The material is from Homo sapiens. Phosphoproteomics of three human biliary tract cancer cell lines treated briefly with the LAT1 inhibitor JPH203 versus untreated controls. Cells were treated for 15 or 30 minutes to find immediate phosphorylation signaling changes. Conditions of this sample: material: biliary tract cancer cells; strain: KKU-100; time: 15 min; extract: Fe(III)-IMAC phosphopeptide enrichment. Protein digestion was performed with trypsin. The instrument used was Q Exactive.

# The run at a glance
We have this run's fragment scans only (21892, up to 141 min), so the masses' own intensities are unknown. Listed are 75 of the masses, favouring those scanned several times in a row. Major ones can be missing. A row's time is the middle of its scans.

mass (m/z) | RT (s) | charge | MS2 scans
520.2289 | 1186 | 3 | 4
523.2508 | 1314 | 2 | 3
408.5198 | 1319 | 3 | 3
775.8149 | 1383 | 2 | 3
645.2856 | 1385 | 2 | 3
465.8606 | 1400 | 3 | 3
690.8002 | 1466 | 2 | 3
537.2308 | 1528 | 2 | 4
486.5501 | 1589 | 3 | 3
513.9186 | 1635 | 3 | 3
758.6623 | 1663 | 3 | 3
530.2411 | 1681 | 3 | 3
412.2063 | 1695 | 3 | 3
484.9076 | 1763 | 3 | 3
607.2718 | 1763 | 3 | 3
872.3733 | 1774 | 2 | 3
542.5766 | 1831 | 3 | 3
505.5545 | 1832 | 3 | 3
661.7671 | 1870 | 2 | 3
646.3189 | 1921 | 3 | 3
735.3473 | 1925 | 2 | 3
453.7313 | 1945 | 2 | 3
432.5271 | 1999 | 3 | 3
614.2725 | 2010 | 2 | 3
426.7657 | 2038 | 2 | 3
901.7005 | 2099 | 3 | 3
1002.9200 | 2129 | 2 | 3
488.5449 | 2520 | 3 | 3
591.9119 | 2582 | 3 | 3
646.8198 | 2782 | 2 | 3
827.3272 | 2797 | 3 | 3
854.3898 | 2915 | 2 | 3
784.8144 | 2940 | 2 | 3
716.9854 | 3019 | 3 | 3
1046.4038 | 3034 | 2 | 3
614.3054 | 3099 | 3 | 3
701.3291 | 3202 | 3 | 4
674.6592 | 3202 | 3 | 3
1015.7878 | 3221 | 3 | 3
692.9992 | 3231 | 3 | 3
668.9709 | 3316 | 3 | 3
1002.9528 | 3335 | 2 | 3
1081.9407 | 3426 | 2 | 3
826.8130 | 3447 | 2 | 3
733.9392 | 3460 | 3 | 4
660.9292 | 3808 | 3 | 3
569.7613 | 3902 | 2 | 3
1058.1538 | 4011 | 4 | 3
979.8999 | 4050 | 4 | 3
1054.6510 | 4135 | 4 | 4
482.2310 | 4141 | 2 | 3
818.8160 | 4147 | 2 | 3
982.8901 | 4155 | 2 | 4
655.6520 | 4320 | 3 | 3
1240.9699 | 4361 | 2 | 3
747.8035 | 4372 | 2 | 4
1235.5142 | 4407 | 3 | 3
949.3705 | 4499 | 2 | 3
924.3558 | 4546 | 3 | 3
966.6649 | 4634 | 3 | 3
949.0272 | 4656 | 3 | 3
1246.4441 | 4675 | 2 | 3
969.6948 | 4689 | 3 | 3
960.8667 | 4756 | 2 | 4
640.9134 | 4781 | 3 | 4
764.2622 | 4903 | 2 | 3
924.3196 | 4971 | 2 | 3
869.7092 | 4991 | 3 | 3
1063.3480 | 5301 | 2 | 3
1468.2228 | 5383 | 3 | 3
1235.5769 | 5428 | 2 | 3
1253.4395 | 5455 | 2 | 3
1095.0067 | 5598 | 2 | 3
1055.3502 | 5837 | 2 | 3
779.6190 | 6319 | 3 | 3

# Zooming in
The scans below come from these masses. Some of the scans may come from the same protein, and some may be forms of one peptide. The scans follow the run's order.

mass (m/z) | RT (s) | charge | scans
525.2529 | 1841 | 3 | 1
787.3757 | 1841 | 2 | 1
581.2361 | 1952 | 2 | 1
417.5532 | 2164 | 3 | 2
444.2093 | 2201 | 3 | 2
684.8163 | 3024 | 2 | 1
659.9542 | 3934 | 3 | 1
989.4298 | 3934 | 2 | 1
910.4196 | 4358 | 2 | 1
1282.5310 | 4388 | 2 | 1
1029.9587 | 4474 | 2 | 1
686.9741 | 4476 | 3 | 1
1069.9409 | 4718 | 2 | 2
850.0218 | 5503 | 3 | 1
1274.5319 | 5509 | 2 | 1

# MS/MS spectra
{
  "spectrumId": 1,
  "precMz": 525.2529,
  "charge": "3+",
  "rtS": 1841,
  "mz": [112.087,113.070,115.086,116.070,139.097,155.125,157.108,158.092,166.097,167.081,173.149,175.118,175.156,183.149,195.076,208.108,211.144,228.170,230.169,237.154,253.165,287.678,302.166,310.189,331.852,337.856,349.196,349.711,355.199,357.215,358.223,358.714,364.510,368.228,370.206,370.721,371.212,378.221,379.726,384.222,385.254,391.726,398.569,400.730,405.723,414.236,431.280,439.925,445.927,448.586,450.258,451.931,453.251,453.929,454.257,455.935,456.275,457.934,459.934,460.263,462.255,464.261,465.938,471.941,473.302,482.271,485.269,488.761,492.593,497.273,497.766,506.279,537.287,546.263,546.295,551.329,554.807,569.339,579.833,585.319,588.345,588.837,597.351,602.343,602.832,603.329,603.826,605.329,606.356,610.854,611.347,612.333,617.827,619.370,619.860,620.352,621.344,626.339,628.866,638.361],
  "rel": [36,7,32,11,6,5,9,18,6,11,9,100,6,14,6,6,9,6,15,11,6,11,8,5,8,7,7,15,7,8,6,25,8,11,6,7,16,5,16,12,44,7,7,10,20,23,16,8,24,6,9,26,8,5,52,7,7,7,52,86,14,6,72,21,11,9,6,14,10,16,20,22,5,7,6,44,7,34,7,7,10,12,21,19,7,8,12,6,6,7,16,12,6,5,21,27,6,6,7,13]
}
Match: [TMT6plex]-SRERS[Phospho]PS[Phospho]PLR
Match confidence: high, 99%
Other contenders: none
From: Calcium-regulated heat-stable protein 1 (CARHSP1, Q9Y2V2)
Marked peaks: 112.087 imm R-NH3, 157.108 y1-H2O, 158.092 y1-NH3, 175.118 y1, 230.169 whole tag, 237.154 b2^2, 368.228 y3-NH3, 370.721 b4-H2O^2, 371.212 b4-NH3^2, 379.726 b4^2, 385.254 y3, 414.236 b5-H3PO4^2, 456.275 b2-NH3, 473.302 b2, 492.593 prec-H3PO4^3, 546.263 b7-H3PO4^2, 551.329 y5-H3PO4, 585.319 b3-NH3, 602.343 b3

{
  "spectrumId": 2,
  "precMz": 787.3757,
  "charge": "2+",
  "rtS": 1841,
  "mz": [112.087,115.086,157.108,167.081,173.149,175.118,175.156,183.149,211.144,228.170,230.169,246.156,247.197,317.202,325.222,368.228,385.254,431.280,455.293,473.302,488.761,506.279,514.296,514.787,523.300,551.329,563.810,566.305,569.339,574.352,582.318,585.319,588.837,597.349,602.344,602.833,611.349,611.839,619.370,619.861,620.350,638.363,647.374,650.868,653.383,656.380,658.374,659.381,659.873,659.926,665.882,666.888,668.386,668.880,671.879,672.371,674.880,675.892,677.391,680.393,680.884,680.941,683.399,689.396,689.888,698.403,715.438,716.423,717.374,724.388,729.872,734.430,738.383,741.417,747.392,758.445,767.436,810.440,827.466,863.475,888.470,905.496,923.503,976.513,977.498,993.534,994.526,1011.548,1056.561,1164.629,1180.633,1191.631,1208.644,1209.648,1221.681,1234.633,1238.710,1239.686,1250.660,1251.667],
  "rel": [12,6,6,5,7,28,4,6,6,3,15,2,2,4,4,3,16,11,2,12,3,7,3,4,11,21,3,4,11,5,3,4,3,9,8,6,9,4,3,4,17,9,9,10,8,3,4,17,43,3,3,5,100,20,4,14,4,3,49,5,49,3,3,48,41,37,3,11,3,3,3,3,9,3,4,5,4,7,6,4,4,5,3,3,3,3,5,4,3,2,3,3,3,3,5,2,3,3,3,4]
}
Same neutral mass as scan 1, in a different charge state and at about the same time. Shared peaks include scan 1's b2, b3, y1 and y3.
Match: [TMT6plex]-SRERS[Phospho]PS[Phospho]PLR
Match confidence: fairly high, 90%
Other contenders: none
From: Calcium-regulated heat-stable protein 1 (CARHSP1, Q9Y2V2)
Marked peaks: 112.087 imm R-NH3, 157.108 y1-H2O, 175.118 y1, 230.169 whole tag, 317.202 b1, 368.228 y3-NH3, 385.254 y3, 455.293 b2-H2O, 473.302 b2, 551.329 y5-H3PO4, 574.352 a3, 585.319 b3-NH3, 602.344 b3, 738.383 prec-H3PO4^2, 741.417 b4-NH3, 758.445 b4, 827.466 b5-H3PO4

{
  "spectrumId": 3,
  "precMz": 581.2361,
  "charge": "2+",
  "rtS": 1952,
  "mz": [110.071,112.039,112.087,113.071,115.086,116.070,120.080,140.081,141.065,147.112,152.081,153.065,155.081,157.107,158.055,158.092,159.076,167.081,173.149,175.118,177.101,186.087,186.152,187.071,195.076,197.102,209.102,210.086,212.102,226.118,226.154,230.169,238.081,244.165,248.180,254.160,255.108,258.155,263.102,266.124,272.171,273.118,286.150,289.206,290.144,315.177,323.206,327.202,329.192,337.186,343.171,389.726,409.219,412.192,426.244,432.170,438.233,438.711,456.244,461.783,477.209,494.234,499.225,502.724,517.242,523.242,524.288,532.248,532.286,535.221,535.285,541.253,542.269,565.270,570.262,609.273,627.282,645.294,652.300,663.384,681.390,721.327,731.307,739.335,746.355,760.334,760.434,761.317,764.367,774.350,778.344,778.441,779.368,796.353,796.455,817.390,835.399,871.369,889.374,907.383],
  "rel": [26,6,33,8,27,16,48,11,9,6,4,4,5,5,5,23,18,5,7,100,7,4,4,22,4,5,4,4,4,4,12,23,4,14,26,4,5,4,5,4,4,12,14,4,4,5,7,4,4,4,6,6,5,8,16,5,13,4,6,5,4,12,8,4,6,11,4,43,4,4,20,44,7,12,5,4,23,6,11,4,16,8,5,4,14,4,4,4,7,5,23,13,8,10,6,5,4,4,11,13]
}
Match: [Acetyl]-SRGS[Phospho]SAGFDR
Match confidence: fairly high, 95%
Other contenders: none
From: Proteasome subunit alpha type-6 (PSMA6, P60900)
Marked peaks: 112.087 imm R-NH3, 120.080 imm F, 157.107 y1-H2O, 158.092 y1-NH3, 175.118 y1, 258.155 a2, 273.118 y2-NH3, 286.150 b2, 290.144 y2, 315.177 a3, 343.171 b3, 412.192 b4-H3PO4, 477.209 y4-NH3, 494.234 y4, 499.225 b5-H3PO4, 532.248 prec-H3PO4^2, 565.270 y5, 570.262 b6-H3PO4, 627.282 b7-H3PO4, 652.300 y6, 721.327 y7-H3PO4, 774.350 b8-H3PO4, 778.344 y8-H3PO4, 889.374 b9-H3PO4

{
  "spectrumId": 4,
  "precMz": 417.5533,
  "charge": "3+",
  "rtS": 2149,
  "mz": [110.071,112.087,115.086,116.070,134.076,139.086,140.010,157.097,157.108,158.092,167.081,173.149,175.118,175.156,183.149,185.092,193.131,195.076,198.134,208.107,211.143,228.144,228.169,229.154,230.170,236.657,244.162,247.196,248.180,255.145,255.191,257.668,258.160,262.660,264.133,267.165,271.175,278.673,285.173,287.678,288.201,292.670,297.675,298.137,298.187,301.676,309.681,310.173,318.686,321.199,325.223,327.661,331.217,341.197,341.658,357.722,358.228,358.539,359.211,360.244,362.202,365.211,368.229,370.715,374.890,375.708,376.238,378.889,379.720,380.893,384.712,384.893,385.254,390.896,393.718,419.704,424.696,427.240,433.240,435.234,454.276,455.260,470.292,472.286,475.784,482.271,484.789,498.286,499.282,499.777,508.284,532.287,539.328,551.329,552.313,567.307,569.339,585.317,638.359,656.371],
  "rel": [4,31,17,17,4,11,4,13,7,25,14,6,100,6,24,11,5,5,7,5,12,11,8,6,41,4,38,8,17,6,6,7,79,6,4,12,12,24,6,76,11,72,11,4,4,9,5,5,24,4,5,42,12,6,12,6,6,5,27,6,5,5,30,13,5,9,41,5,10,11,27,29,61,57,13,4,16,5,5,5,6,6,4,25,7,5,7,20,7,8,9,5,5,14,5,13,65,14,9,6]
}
Match: [TMT6plex]-ERS[Phospho]PSPLR
Match confidence: high, 99%
Other contenders: none
From: Calcium-regulated heat-stable protein 1 (CARHSP1, Q9Y2V2)
Marked peaks: 112.087 imm R-NH3, 157.097 int. PS-CO, 157.108 y1-H2O, 158.092 y1-NH3, 167.081 int. PS-H2O, 175.118 y1, 183.149 int. PL-CO, 185.092 int. PS, 193.131 y3^2, 211.143 int. PL, 230.170 whole tag, 258.160 b2^2, 271.175 y2-NH3, 285.173 y5^2, 288.201 y2, 292.670 b3-H3PO4^2, 331.217 a1, 341.197 b4-H3PO4^2, 341.658 b3^2, 359.211 b1, 368.229 y3-NH3, 384.712 b5-H3PO4^2, 384.893 prec-H3PO4^3, 385.254 y3, 424.696 b5-H2O^2, 433.240 b6-H3PO4^2, 454.276 y4-H2O, 455.260 y4-NH3, 472.286 y4, 498.286 b2-NH3, 551.329 y5-H2O, 552.313 y5-NH3, 569.339 y5, 638.359 y6-H3PO4

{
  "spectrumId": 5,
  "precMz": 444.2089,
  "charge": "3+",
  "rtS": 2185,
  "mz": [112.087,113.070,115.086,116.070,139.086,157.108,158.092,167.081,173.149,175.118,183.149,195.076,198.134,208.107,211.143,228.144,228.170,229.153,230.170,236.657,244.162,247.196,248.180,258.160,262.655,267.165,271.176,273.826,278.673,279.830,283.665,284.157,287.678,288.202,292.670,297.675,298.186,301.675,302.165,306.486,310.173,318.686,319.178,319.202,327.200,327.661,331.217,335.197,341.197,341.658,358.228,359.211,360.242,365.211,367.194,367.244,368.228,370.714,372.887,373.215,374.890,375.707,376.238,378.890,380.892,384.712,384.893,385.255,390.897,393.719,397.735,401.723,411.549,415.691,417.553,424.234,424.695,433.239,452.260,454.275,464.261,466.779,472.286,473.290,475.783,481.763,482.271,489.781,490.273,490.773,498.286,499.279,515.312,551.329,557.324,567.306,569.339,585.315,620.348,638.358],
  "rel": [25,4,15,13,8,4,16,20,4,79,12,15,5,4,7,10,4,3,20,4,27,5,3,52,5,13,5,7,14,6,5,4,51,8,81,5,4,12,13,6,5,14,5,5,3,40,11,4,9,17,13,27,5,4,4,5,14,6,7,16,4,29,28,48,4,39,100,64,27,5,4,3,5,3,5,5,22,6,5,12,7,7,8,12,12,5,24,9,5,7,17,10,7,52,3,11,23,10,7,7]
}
Compared with scan 4, the neutral mass is about 79.97 Da heavier. Recurring here: that scan's b1, b2^2, b3^2, y1, y2 and y3.
Match: [TMT6plex]-ERS[Phospho]PS[Phospho]PLR
Match confidence: high, 99%
Other contenders: none
From: Calcium-regulated heat-stable protein 1 (CARHSP1, Q9Y2V2)
Marked peaks: 112.087 imm R-NH3, 157.108 y1-H2O, 158.092 y1-NH3, 175.118 y1, 230.170 whole tag, 258.160 b2^2, 271.176 y2-NH3, 288.202 y2, 292.670 b3-H3PO4^2, 331.217 a1, 341.197 b4-H3PO4^2, 341.658 b3^2, 359.211 b1, 367.244 y3-H2O, 368.228 y3-NH3, 385.255 y3, 411.549 prec-H3PO4^3, 424.695 b5-H3PO4^2, 454.275 y4-H3PO4, 498.286 b2-NH3, 515.312 b2, 551.329 y5-H3PO4

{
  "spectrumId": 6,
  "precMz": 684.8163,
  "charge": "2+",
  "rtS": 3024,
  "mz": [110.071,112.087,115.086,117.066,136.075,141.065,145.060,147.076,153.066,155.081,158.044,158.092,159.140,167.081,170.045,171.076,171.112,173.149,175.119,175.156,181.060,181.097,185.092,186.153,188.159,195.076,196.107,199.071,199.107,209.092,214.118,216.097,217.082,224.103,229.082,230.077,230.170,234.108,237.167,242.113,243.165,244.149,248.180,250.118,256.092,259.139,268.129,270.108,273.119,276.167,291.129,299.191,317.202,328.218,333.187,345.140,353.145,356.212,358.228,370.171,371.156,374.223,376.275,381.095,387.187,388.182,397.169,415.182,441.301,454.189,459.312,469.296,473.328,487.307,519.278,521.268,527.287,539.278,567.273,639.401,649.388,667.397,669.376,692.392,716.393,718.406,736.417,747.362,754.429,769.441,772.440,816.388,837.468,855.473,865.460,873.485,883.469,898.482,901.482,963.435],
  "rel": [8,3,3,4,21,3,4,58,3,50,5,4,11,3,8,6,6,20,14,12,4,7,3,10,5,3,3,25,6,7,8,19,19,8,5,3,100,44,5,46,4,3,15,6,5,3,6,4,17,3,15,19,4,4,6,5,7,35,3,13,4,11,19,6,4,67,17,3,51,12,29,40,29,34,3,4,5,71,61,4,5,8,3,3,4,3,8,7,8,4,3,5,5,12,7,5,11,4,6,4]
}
Match: [TMT6plex]-S[Phospho]GIPTSEPGSQ
Match confidence: high, 99%
Other contenders: none
From: Dedicator of cytokinesis protein 5 (DOCK5, Q9H7D0)
Marked peaks: 147.076 y1, 216.097 y2-H2O, 217.082 y2-NH3, 224.103 int. PGS-H2O, 230.170 whole tag, 234.108 y2, 242.113 int. PGS, 273.119 y3-H2O, 291.129 y3, 356.212 b2-H3PO4, 370.171 y4-H2O, 371.156 y4-NH3, 388.182 y4, 397.169 b1, 415.182 int. PTSE, 454.189 b2, 469.296 b3-H3PO4, 539.278 a3, 567.273 b3, 667.397 b5-H3PO4, 747.362 b5-H2O, 754.429 b6-H3PO4, 883.469 b7-H3PO4, 963.435 b7-H2O

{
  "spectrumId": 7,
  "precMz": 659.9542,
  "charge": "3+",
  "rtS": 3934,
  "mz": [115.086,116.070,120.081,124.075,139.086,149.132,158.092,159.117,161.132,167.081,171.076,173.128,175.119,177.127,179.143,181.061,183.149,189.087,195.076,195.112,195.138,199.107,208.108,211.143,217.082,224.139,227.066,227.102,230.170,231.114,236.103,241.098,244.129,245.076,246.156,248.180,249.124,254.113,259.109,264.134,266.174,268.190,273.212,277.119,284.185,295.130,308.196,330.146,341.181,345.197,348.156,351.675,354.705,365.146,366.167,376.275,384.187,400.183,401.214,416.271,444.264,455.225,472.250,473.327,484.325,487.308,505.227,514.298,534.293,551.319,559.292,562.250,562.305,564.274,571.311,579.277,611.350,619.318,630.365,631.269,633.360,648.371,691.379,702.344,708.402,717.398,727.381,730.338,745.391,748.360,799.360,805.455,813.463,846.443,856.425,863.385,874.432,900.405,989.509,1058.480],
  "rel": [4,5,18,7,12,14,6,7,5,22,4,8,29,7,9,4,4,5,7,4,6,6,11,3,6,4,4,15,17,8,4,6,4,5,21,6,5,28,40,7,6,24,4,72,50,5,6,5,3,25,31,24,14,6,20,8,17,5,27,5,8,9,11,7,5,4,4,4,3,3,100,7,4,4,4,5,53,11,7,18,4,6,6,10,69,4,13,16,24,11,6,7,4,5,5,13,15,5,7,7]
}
Match: [TMT6plex]-DC[Carbamidomethyl]GS[Phospho]VSTVDEFPEAR
Match confidence: high, 99%
Other contenders: none
From: OTU domain-containing protein 4 (OTUD4, Q01804)
Marked peaks: 120.081 imm F, 158.092 y1-NH3, 175.119 y1, 230.170 whole tag, 246.156 y2, 345.197 b1, 366.167 y6-NH3^2, 455.225 y4-NH3, 472.250 y4, 505.227 b2, 562.250 b3, 619.318 y5, 631.269 b4-H3PO4, 730.338 b5-H3PO4, 748.360 y6, 863.385 y7

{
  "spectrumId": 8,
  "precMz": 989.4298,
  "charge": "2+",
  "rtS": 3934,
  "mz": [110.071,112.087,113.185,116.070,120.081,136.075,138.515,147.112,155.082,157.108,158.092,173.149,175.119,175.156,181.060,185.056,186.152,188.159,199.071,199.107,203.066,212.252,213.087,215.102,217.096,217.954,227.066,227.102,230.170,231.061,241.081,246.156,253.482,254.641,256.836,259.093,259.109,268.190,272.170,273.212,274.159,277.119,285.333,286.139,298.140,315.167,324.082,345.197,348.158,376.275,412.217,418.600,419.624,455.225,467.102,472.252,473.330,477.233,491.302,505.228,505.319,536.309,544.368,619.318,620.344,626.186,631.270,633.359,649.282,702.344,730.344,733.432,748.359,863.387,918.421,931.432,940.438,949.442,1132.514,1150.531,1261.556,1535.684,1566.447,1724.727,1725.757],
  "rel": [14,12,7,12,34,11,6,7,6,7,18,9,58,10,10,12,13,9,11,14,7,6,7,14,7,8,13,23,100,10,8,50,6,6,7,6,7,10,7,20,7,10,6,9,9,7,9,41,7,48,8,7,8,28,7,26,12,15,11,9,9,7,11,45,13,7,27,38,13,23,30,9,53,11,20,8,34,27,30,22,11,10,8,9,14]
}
The same neutral mass as scan 7, at another charge and at about the same time. The peaks in common include that scan's b1, b2, y1, y2, y4, y5, y6 and y7.
Match: [TMT6plex]-DC[Carbamidomethyl]GS[Phospho]VSTVDEFPEAR
Match confidence: high, 99%
Other contenders: none
From: OTU domain-containing protein 4 (OTUD4, Q01804)
Marked peaks: 112.087 imm R-NH3, 120.081 imm F, 157.108 y1-H2O, 158.092 y1-NH3, 175.119 y1, 199.107 int. PE-CO, 215.102 int. VD, 227.102 int. PE, 230.170 whole tag, 246.156 y2, 259.109 int. EF-H2O, 277.119 int. EF, 298.140 int. PEA, 345.197 b1, 455.225 y4-NH3, 472.252 y4, 477.233 a2, 505.228 b2, 619.318 y5, 631.270 b4-H3PO4, 730.344 b5-H3PO4, 748.359 y6, 863.387 y7, 918.421 b7-H3PO4, 940.438 prec-H3PO4^2, 1132.514 b9-H3PO4, 1150.531 y10, 1261.556 b10-H3PO4, 1535.684 y14-H3PO4

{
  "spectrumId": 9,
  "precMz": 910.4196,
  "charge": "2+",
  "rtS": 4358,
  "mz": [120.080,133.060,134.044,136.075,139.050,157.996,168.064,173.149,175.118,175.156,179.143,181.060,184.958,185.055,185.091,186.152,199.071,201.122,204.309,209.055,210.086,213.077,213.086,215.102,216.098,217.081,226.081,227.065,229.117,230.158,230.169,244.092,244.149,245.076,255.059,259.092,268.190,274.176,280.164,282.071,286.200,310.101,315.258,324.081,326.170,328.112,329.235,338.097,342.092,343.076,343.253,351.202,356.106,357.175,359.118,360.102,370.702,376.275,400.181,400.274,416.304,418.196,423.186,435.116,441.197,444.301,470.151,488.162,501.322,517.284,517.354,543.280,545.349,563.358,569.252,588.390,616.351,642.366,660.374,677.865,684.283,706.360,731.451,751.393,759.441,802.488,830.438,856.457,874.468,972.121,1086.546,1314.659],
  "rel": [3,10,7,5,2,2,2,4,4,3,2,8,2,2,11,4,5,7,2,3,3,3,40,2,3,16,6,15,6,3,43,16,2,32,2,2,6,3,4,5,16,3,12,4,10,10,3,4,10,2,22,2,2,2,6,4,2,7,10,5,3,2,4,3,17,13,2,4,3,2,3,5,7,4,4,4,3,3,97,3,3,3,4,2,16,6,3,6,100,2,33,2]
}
Match: [TMT6plex]-LTTDVDPDLDQDED
Match confidence: high, 99%
Other contenders: none
From: Triple QxxK/R motif-containing protein (TRIQK, Q629K1)
Marked peaks: 134.044 y1, 185.091 int. DP-CO, 199.071 int. TD-H2O, 201.122 int. DL-CO, 213.086 int. DP, 215.102 int. DV, 216.098 int. DQ-CO, 217.081 int. TD, 229.117 int. DL, 230.169 whole tag, 244.092 int. DQ, 245.076 y2-H2O, 315.258 a1, 326.170 int. PDL, 328.112 int. DPD, 343.253 b1, 357.175 int. LDQ, 359.118 int. DQD, 360.102 y3-H2O, 416.304 a2, 441.197 int. DPDL, 444.301 b2, 488.162 y4-H2O, 517.354 a3, 545.349 b3, 569.252 int. PDLDQ, 642.366 b4-H2O, 660.374 b4, 684.283 int. PDLDQD, 731.451 a5, 759.441 b5, 856.457 b6-H2O, 874.468 b6, 1086.546 b8, 1314.659 b10

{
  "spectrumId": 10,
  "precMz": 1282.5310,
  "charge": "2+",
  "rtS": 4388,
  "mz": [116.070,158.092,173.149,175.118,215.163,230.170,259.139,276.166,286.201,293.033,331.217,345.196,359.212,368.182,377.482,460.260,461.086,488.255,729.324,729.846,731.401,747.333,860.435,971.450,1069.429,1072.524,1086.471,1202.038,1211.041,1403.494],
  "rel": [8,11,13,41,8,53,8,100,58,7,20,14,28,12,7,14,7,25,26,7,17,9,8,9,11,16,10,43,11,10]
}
Match: [TMT6plex]-EEGS[Phospho]DIEDEDM[Oxidation]EELLNDTR
Match confidence: high, 99%
Other contenders: none
From: ATP-dependent RNA helicase DDX55 (DDX55, Q8NHQ9)
Marked peaks: 158.092 y1-NH3, 175.118 y1, 230.170 whole tag, 259.139 y2-NH3, 276.166 y2, 331.217 a1, 359.212 b1, 460.260 a2, 488.255 b2, 729.324 b5-H3PO4, 731.401 y6, 860.435 y7, 971.450 b7-H3PO4, 1069.429 b7, 1072.524 y9-CH4SO, 1086.471 b8-H3PO4

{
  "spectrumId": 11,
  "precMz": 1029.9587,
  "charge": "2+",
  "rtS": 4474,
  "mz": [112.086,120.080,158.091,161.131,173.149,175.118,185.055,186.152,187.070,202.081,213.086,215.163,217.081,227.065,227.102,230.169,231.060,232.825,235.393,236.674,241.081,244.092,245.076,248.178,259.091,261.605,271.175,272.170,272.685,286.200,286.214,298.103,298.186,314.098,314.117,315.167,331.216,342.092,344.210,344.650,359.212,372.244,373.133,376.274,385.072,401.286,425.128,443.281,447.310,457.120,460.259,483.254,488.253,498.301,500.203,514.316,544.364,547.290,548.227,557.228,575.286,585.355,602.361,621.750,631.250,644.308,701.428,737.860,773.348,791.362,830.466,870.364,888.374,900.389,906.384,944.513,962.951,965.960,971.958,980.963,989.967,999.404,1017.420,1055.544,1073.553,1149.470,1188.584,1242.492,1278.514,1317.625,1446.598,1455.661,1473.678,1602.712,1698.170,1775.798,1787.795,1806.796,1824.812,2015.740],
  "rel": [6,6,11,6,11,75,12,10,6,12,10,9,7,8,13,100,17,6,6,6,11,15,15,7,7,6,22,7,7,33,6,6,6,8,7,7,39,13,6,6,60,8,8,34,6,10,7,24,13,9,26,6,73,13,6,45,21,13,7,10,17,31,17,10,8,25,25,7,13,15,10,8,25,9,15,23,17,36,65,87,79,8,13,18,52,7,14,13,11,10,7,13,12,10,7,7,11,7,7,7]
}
Match: [TMT6plex]-EESS[Phospho]EDENEVSNILR
Match confidence: high, 99%
Other contenders: none
From: OTU domain-containing protein 4 (OTUD4, Q01804)
Marked peaks: 112.086 imm R-NH3, 158.091 y1-NH3, 175.118 y1, 202.081 int. SN, 217.081 int. ES, 227.065 int. ED-H2O, 230.169 whole tag, 244.092 int. EN, 245.076 int. ED, 271.175 y2-NH3, 315.167 int. SNI, 331.216 a1, 359.212 b1, 373.133 int. ENE, 401.286 y3, 460.259 a2, 488.253 b2, 498.301 y4-NH3, 547.290 a3, 575.286 b3, 602.361 y5, 644.308 b4-H3PO4, 701.428 y6, 773.348 b5-H3PO4, 830.466 y7, 888.374 b6-H3PO4, 944.513 y8, 980.963 prec-H3PO4^2, 1017.420 b7-H3PO4, 1055.544 y9-H2O, 1073.553 y9, 1188.584 y10, 1317.625 y11, 1446.598 b11-H3PO4, 1473.678 y13-H3PO4, 1602.712 y14-H3PO4

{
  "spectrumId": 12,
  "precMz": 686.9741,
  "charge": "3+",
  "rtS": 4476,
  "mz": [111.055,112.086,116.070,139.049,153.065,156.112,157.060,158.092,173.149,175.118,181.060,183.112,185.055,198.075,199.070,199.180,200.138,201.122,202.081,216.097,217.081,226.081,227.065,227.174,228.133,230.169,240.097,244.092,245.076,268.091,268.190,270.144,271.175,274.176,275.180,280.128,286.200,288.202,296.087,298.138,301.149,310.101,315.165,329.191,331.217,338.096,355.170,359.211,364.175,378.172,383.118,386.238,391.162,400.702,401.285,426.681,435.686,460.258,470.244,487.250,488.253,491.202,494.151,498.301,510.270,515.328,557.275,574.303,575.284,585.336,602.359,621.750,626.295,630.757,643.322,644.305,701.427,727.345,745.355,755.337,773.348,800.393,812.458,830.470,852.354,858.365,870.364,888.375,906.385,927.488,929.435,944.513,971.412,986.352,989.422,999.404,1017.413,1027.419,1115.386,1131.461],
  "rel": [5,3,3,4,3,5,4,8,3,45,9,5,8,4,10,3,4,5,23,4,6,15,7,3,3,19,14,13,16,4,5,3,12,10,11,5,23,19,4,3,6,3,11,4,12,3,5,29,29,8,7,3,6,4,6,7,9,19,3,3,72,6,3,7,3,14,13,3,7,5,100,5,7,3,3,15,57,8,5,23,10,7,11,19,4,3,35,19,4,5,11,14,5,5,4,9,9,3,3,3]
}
Same neutral mass as scan 11, in a different charge state and at about the same time. Recurring here: that scan's b2, b3, y1, y3, y5, y6, y7 and y8.
Match: [TMT6plex]-EESS[Phospho]EDENEVSNILR
Match confidence: fairly high, 95%
Other contenders: none
From: OTU domain-containing protein 4 (OTUD4, Q01804)
Marked peaks: 112.086 imm R-NH3, 158.092 y1-NH3, 175.118 y1, 199.070 int. ES-H2O, 199.180 int. IL-CO, 200.138 int. NI-CO, 202.081 int. SN, 216.097 int. EN-CO, 217.081 int. ES, 226.081 int. EN-H2O, 227.065 int. ED-H2O, 227.174 int. IL, 228.133 int. NI, 230.169 whole tag, 244.092 int. EN, 245.076 int. ED, 271.175 y2-NH3, 288.202 y2, 301.149 int. VSN, 315.165 int. SNI, 331.217 a1, 359.211 b1, 401.285 y3, 460.258 a2, 470.244 b2-H2O, 488.253 b2, 498.301 y4-NH3, 515.328 y4, 557.275 b3-H2O, 575.284 b3, 585.336 y5-NH3, 602.359 y5, 644.305 b4-H3PO4, 701.427 y6, 773.348 b5-H3PO4, 812.458 y7-H2O, 830.470 y7, 888.375 b6-H3PO4, 927.488 y8-NH3, 944.513 y8, 986.352 b6, 1017.413 b7-H3PO4, 1115.386 b7, 1131.461 b8-H3PO4

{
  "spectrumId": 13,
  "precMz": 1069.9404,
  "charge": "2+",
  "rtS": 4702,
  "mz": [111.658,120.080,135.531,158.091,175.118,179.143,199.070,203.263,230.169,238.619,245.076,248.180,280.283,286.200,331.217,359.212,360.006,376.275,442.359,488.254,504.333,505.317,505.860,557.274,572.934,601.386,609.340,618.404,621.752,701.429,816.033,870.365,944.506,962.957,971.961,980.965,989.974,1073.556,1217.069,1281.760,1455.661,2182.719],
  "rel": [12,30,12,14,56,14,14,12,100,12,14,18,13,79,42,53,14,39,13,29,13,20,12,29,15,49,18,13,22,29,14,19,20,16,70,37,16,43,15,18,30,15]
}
Compared with scan 11, the neutral mass is about 79.96 Da heavier. Shared peaks include that scan's b1, b2, y1, y6, y8 and y9.
Match: [TMT6plex]-EES[Phospho]S[Phospho]EDENEVSNILR
Match confidence: high, 99%
Other contenders: none
From: OTU domain-containing protein 4 (OTUD4, Q01804)
Marked peaks: 158.091 y1-NH3, 175.118 y1, 230.169 whole tag, 331.217 a1, 359.212 b1, 488.254 b2, 557.274 b3-H3PO4, 701.429 y6, 944.506 y8, 1073.556 y9

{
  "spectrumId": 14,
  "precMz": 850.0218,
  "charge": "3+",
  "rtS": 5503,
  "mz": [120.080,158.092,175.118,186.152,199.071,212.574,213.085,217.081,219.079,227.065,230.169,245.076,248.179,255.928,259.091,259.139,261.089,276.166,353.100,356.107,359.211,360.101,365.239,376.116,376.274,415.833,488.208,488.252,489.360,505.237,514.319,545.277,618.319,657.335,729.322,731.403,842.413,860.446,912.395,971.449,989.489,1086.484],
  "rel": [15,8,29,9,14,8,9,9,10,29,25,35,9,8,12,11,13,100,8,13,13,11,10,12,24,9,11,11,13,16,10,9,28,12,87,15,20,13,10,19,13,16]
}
Compared with scan 10, this peptide measures about 16.00 Da lighter. The peaks in common include that scan's b1, b2, y1, y2, y6 and y7.
Match: [TMT6plex]-EEGS[Phospho]DIEDEDMEELLNDTR
Match confidence: high, 99%
Other contenders: none
From: ATP-dependent RNA helicase DDX55 (DDX55, Q8NHQ9)
Marked peaks: 158.092 y1-NH3, 175.118 y1, 199.071 int. DT-H2O, 217.081 int. DT, 227.065 int. ED-H2O, 230.169 whole tag, 245.076 int. ED, 259.091 int. EE, 259.139 y2-NH3, 261.089 int. ME, 276.166 y2, 359.211 b1, 360.101 int. DED, 376.116 int. EDM, 488.208 y4-NH3, 488.252 b2, 505.237 y4, 545.277 b3, 618.319 y5, 729.322 b5-H3PO4, 731.403 y6, 842.413 b6-H3PO4, 860.446 y7, 971.449 b7-H3PO4, 989.489 y8, 1086.484 b8-H3PO4

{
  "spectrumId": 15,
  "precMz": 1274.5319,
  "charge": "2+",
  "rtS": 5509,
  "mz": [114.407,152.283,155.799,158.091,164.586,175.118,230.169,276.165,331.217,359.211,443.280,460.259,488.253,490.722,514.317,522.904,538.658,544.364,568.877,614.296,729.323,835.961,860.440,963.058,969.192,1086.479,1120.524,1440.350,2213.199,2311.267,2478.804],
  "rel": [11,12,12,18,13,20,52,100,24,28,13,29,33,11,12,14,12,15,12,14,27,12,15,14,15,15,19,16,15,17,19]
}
The same neutral mass as scan 14, in a different charge state and at about the same time. The peaks in common include that scan's b1, b2, y1, y2 and y7.
Match: [TMT6plex]-EEGS[Phospho]DIEDEDMEELLNDTR
Match confidence: high, 99%
Other contenders: none
From: ATP-dependent RNA helicase DDX55 (DDX55, Q8NHQ9)
Marked peaks: 158.091 y1-NH3, 175.118 y1, 230.169 whole tag, 276.165 y2, 331.217 a1, 359.211 b1, 460.259 a2, 488.253 b2, 614.296 b4-H3PO4, 729.323 b5-H3PO4, 860.440 y7, 1086.479 b8-H3PO4, 1120.524 y9

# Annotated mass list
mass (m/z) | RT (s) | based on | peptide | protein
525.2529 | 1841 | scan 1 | [TMT6plex]-SRERS[Phospho]PS[Phospho]PLR | CARHSP1
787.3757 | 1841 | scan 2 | [TMT6plex]-SRERS[Phospho]PS[Phospho]PLR | CARHSP1
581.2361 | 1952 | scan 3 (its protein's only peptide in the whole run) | [Acetyl]-SRGS[Phospho]SAGFDR | PSMA6 (rests on one peptide)
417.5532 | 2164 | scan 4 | [TMT6plex]-ERS[Phospho]PSPLR | CARHSP1
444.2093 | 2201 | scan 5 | [TMT6plex]-ERS[Phospho]PS[Phospho]PLR | CARHSP1
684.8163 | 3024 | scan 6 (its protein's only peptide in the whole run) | [TMT6plex]-S[Phospho]GIPTSEPGSQ | DOCK5 (rests on one peptide)
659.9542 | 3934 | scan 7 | [TMT6plex]-DC[Carbamidomethyl]GS[Phospho]VSTVDEFPEAR | OTUD4
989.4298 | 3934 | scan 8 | [TMT6plex]-DC[Carbamidomethyl]GS[Phospho]VSTVDEFPEAR | OTUD4
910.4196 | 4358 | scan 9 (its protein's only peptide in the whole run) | [TMT6plex]-LTTDVDPDLDQDED | TRIQK (rests on one peptide)
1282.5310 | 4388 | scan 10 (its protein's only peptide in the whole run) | [TMT6plex]-EEGS[Phospho]DIEDEDM[Oxidation]EELLNDTR | DDX55 (rests on one peptide)
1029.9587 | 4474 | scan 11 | [TMT6plex]-EESS[Phospho]EDENEVSNILR | OTUD4
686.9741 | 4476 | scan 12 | [TMT6plex]-EESS[Phospho]EDENEVSNILR | OTUD4
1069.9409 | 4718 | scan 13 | [TMT6plex]-EES[Phospho]S[Phospho]EDENEVSNILR | OTUD4
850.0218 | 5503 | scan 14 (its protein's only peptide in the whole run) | [TMT6plex]-EEGS[Phospho]DIEDEDMEELLNDTR | DDX55 (rests on one peptide)
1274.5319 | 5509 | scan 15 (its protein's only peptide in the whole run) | [TMT6plex]-EEGS[Phospho]DIEDEDMEELLNDTR | DDX55 (rests on one peptide)

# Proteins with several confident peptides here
- Scans 1, 2, 4 and 5: 2 peptides of Calcium-regulated heat-stable protein 1 (CARHSP1, Q9Y2V2). These scans cover residues 26-35 of its 147 residues.
- Scans 7, 8, 11, 12 and 13: 2 peptides of OTU domain-containing protein 4 (OTUD4, Q01804). These scans cover residues 902-916 and 1021-1035 of its 1114 residues.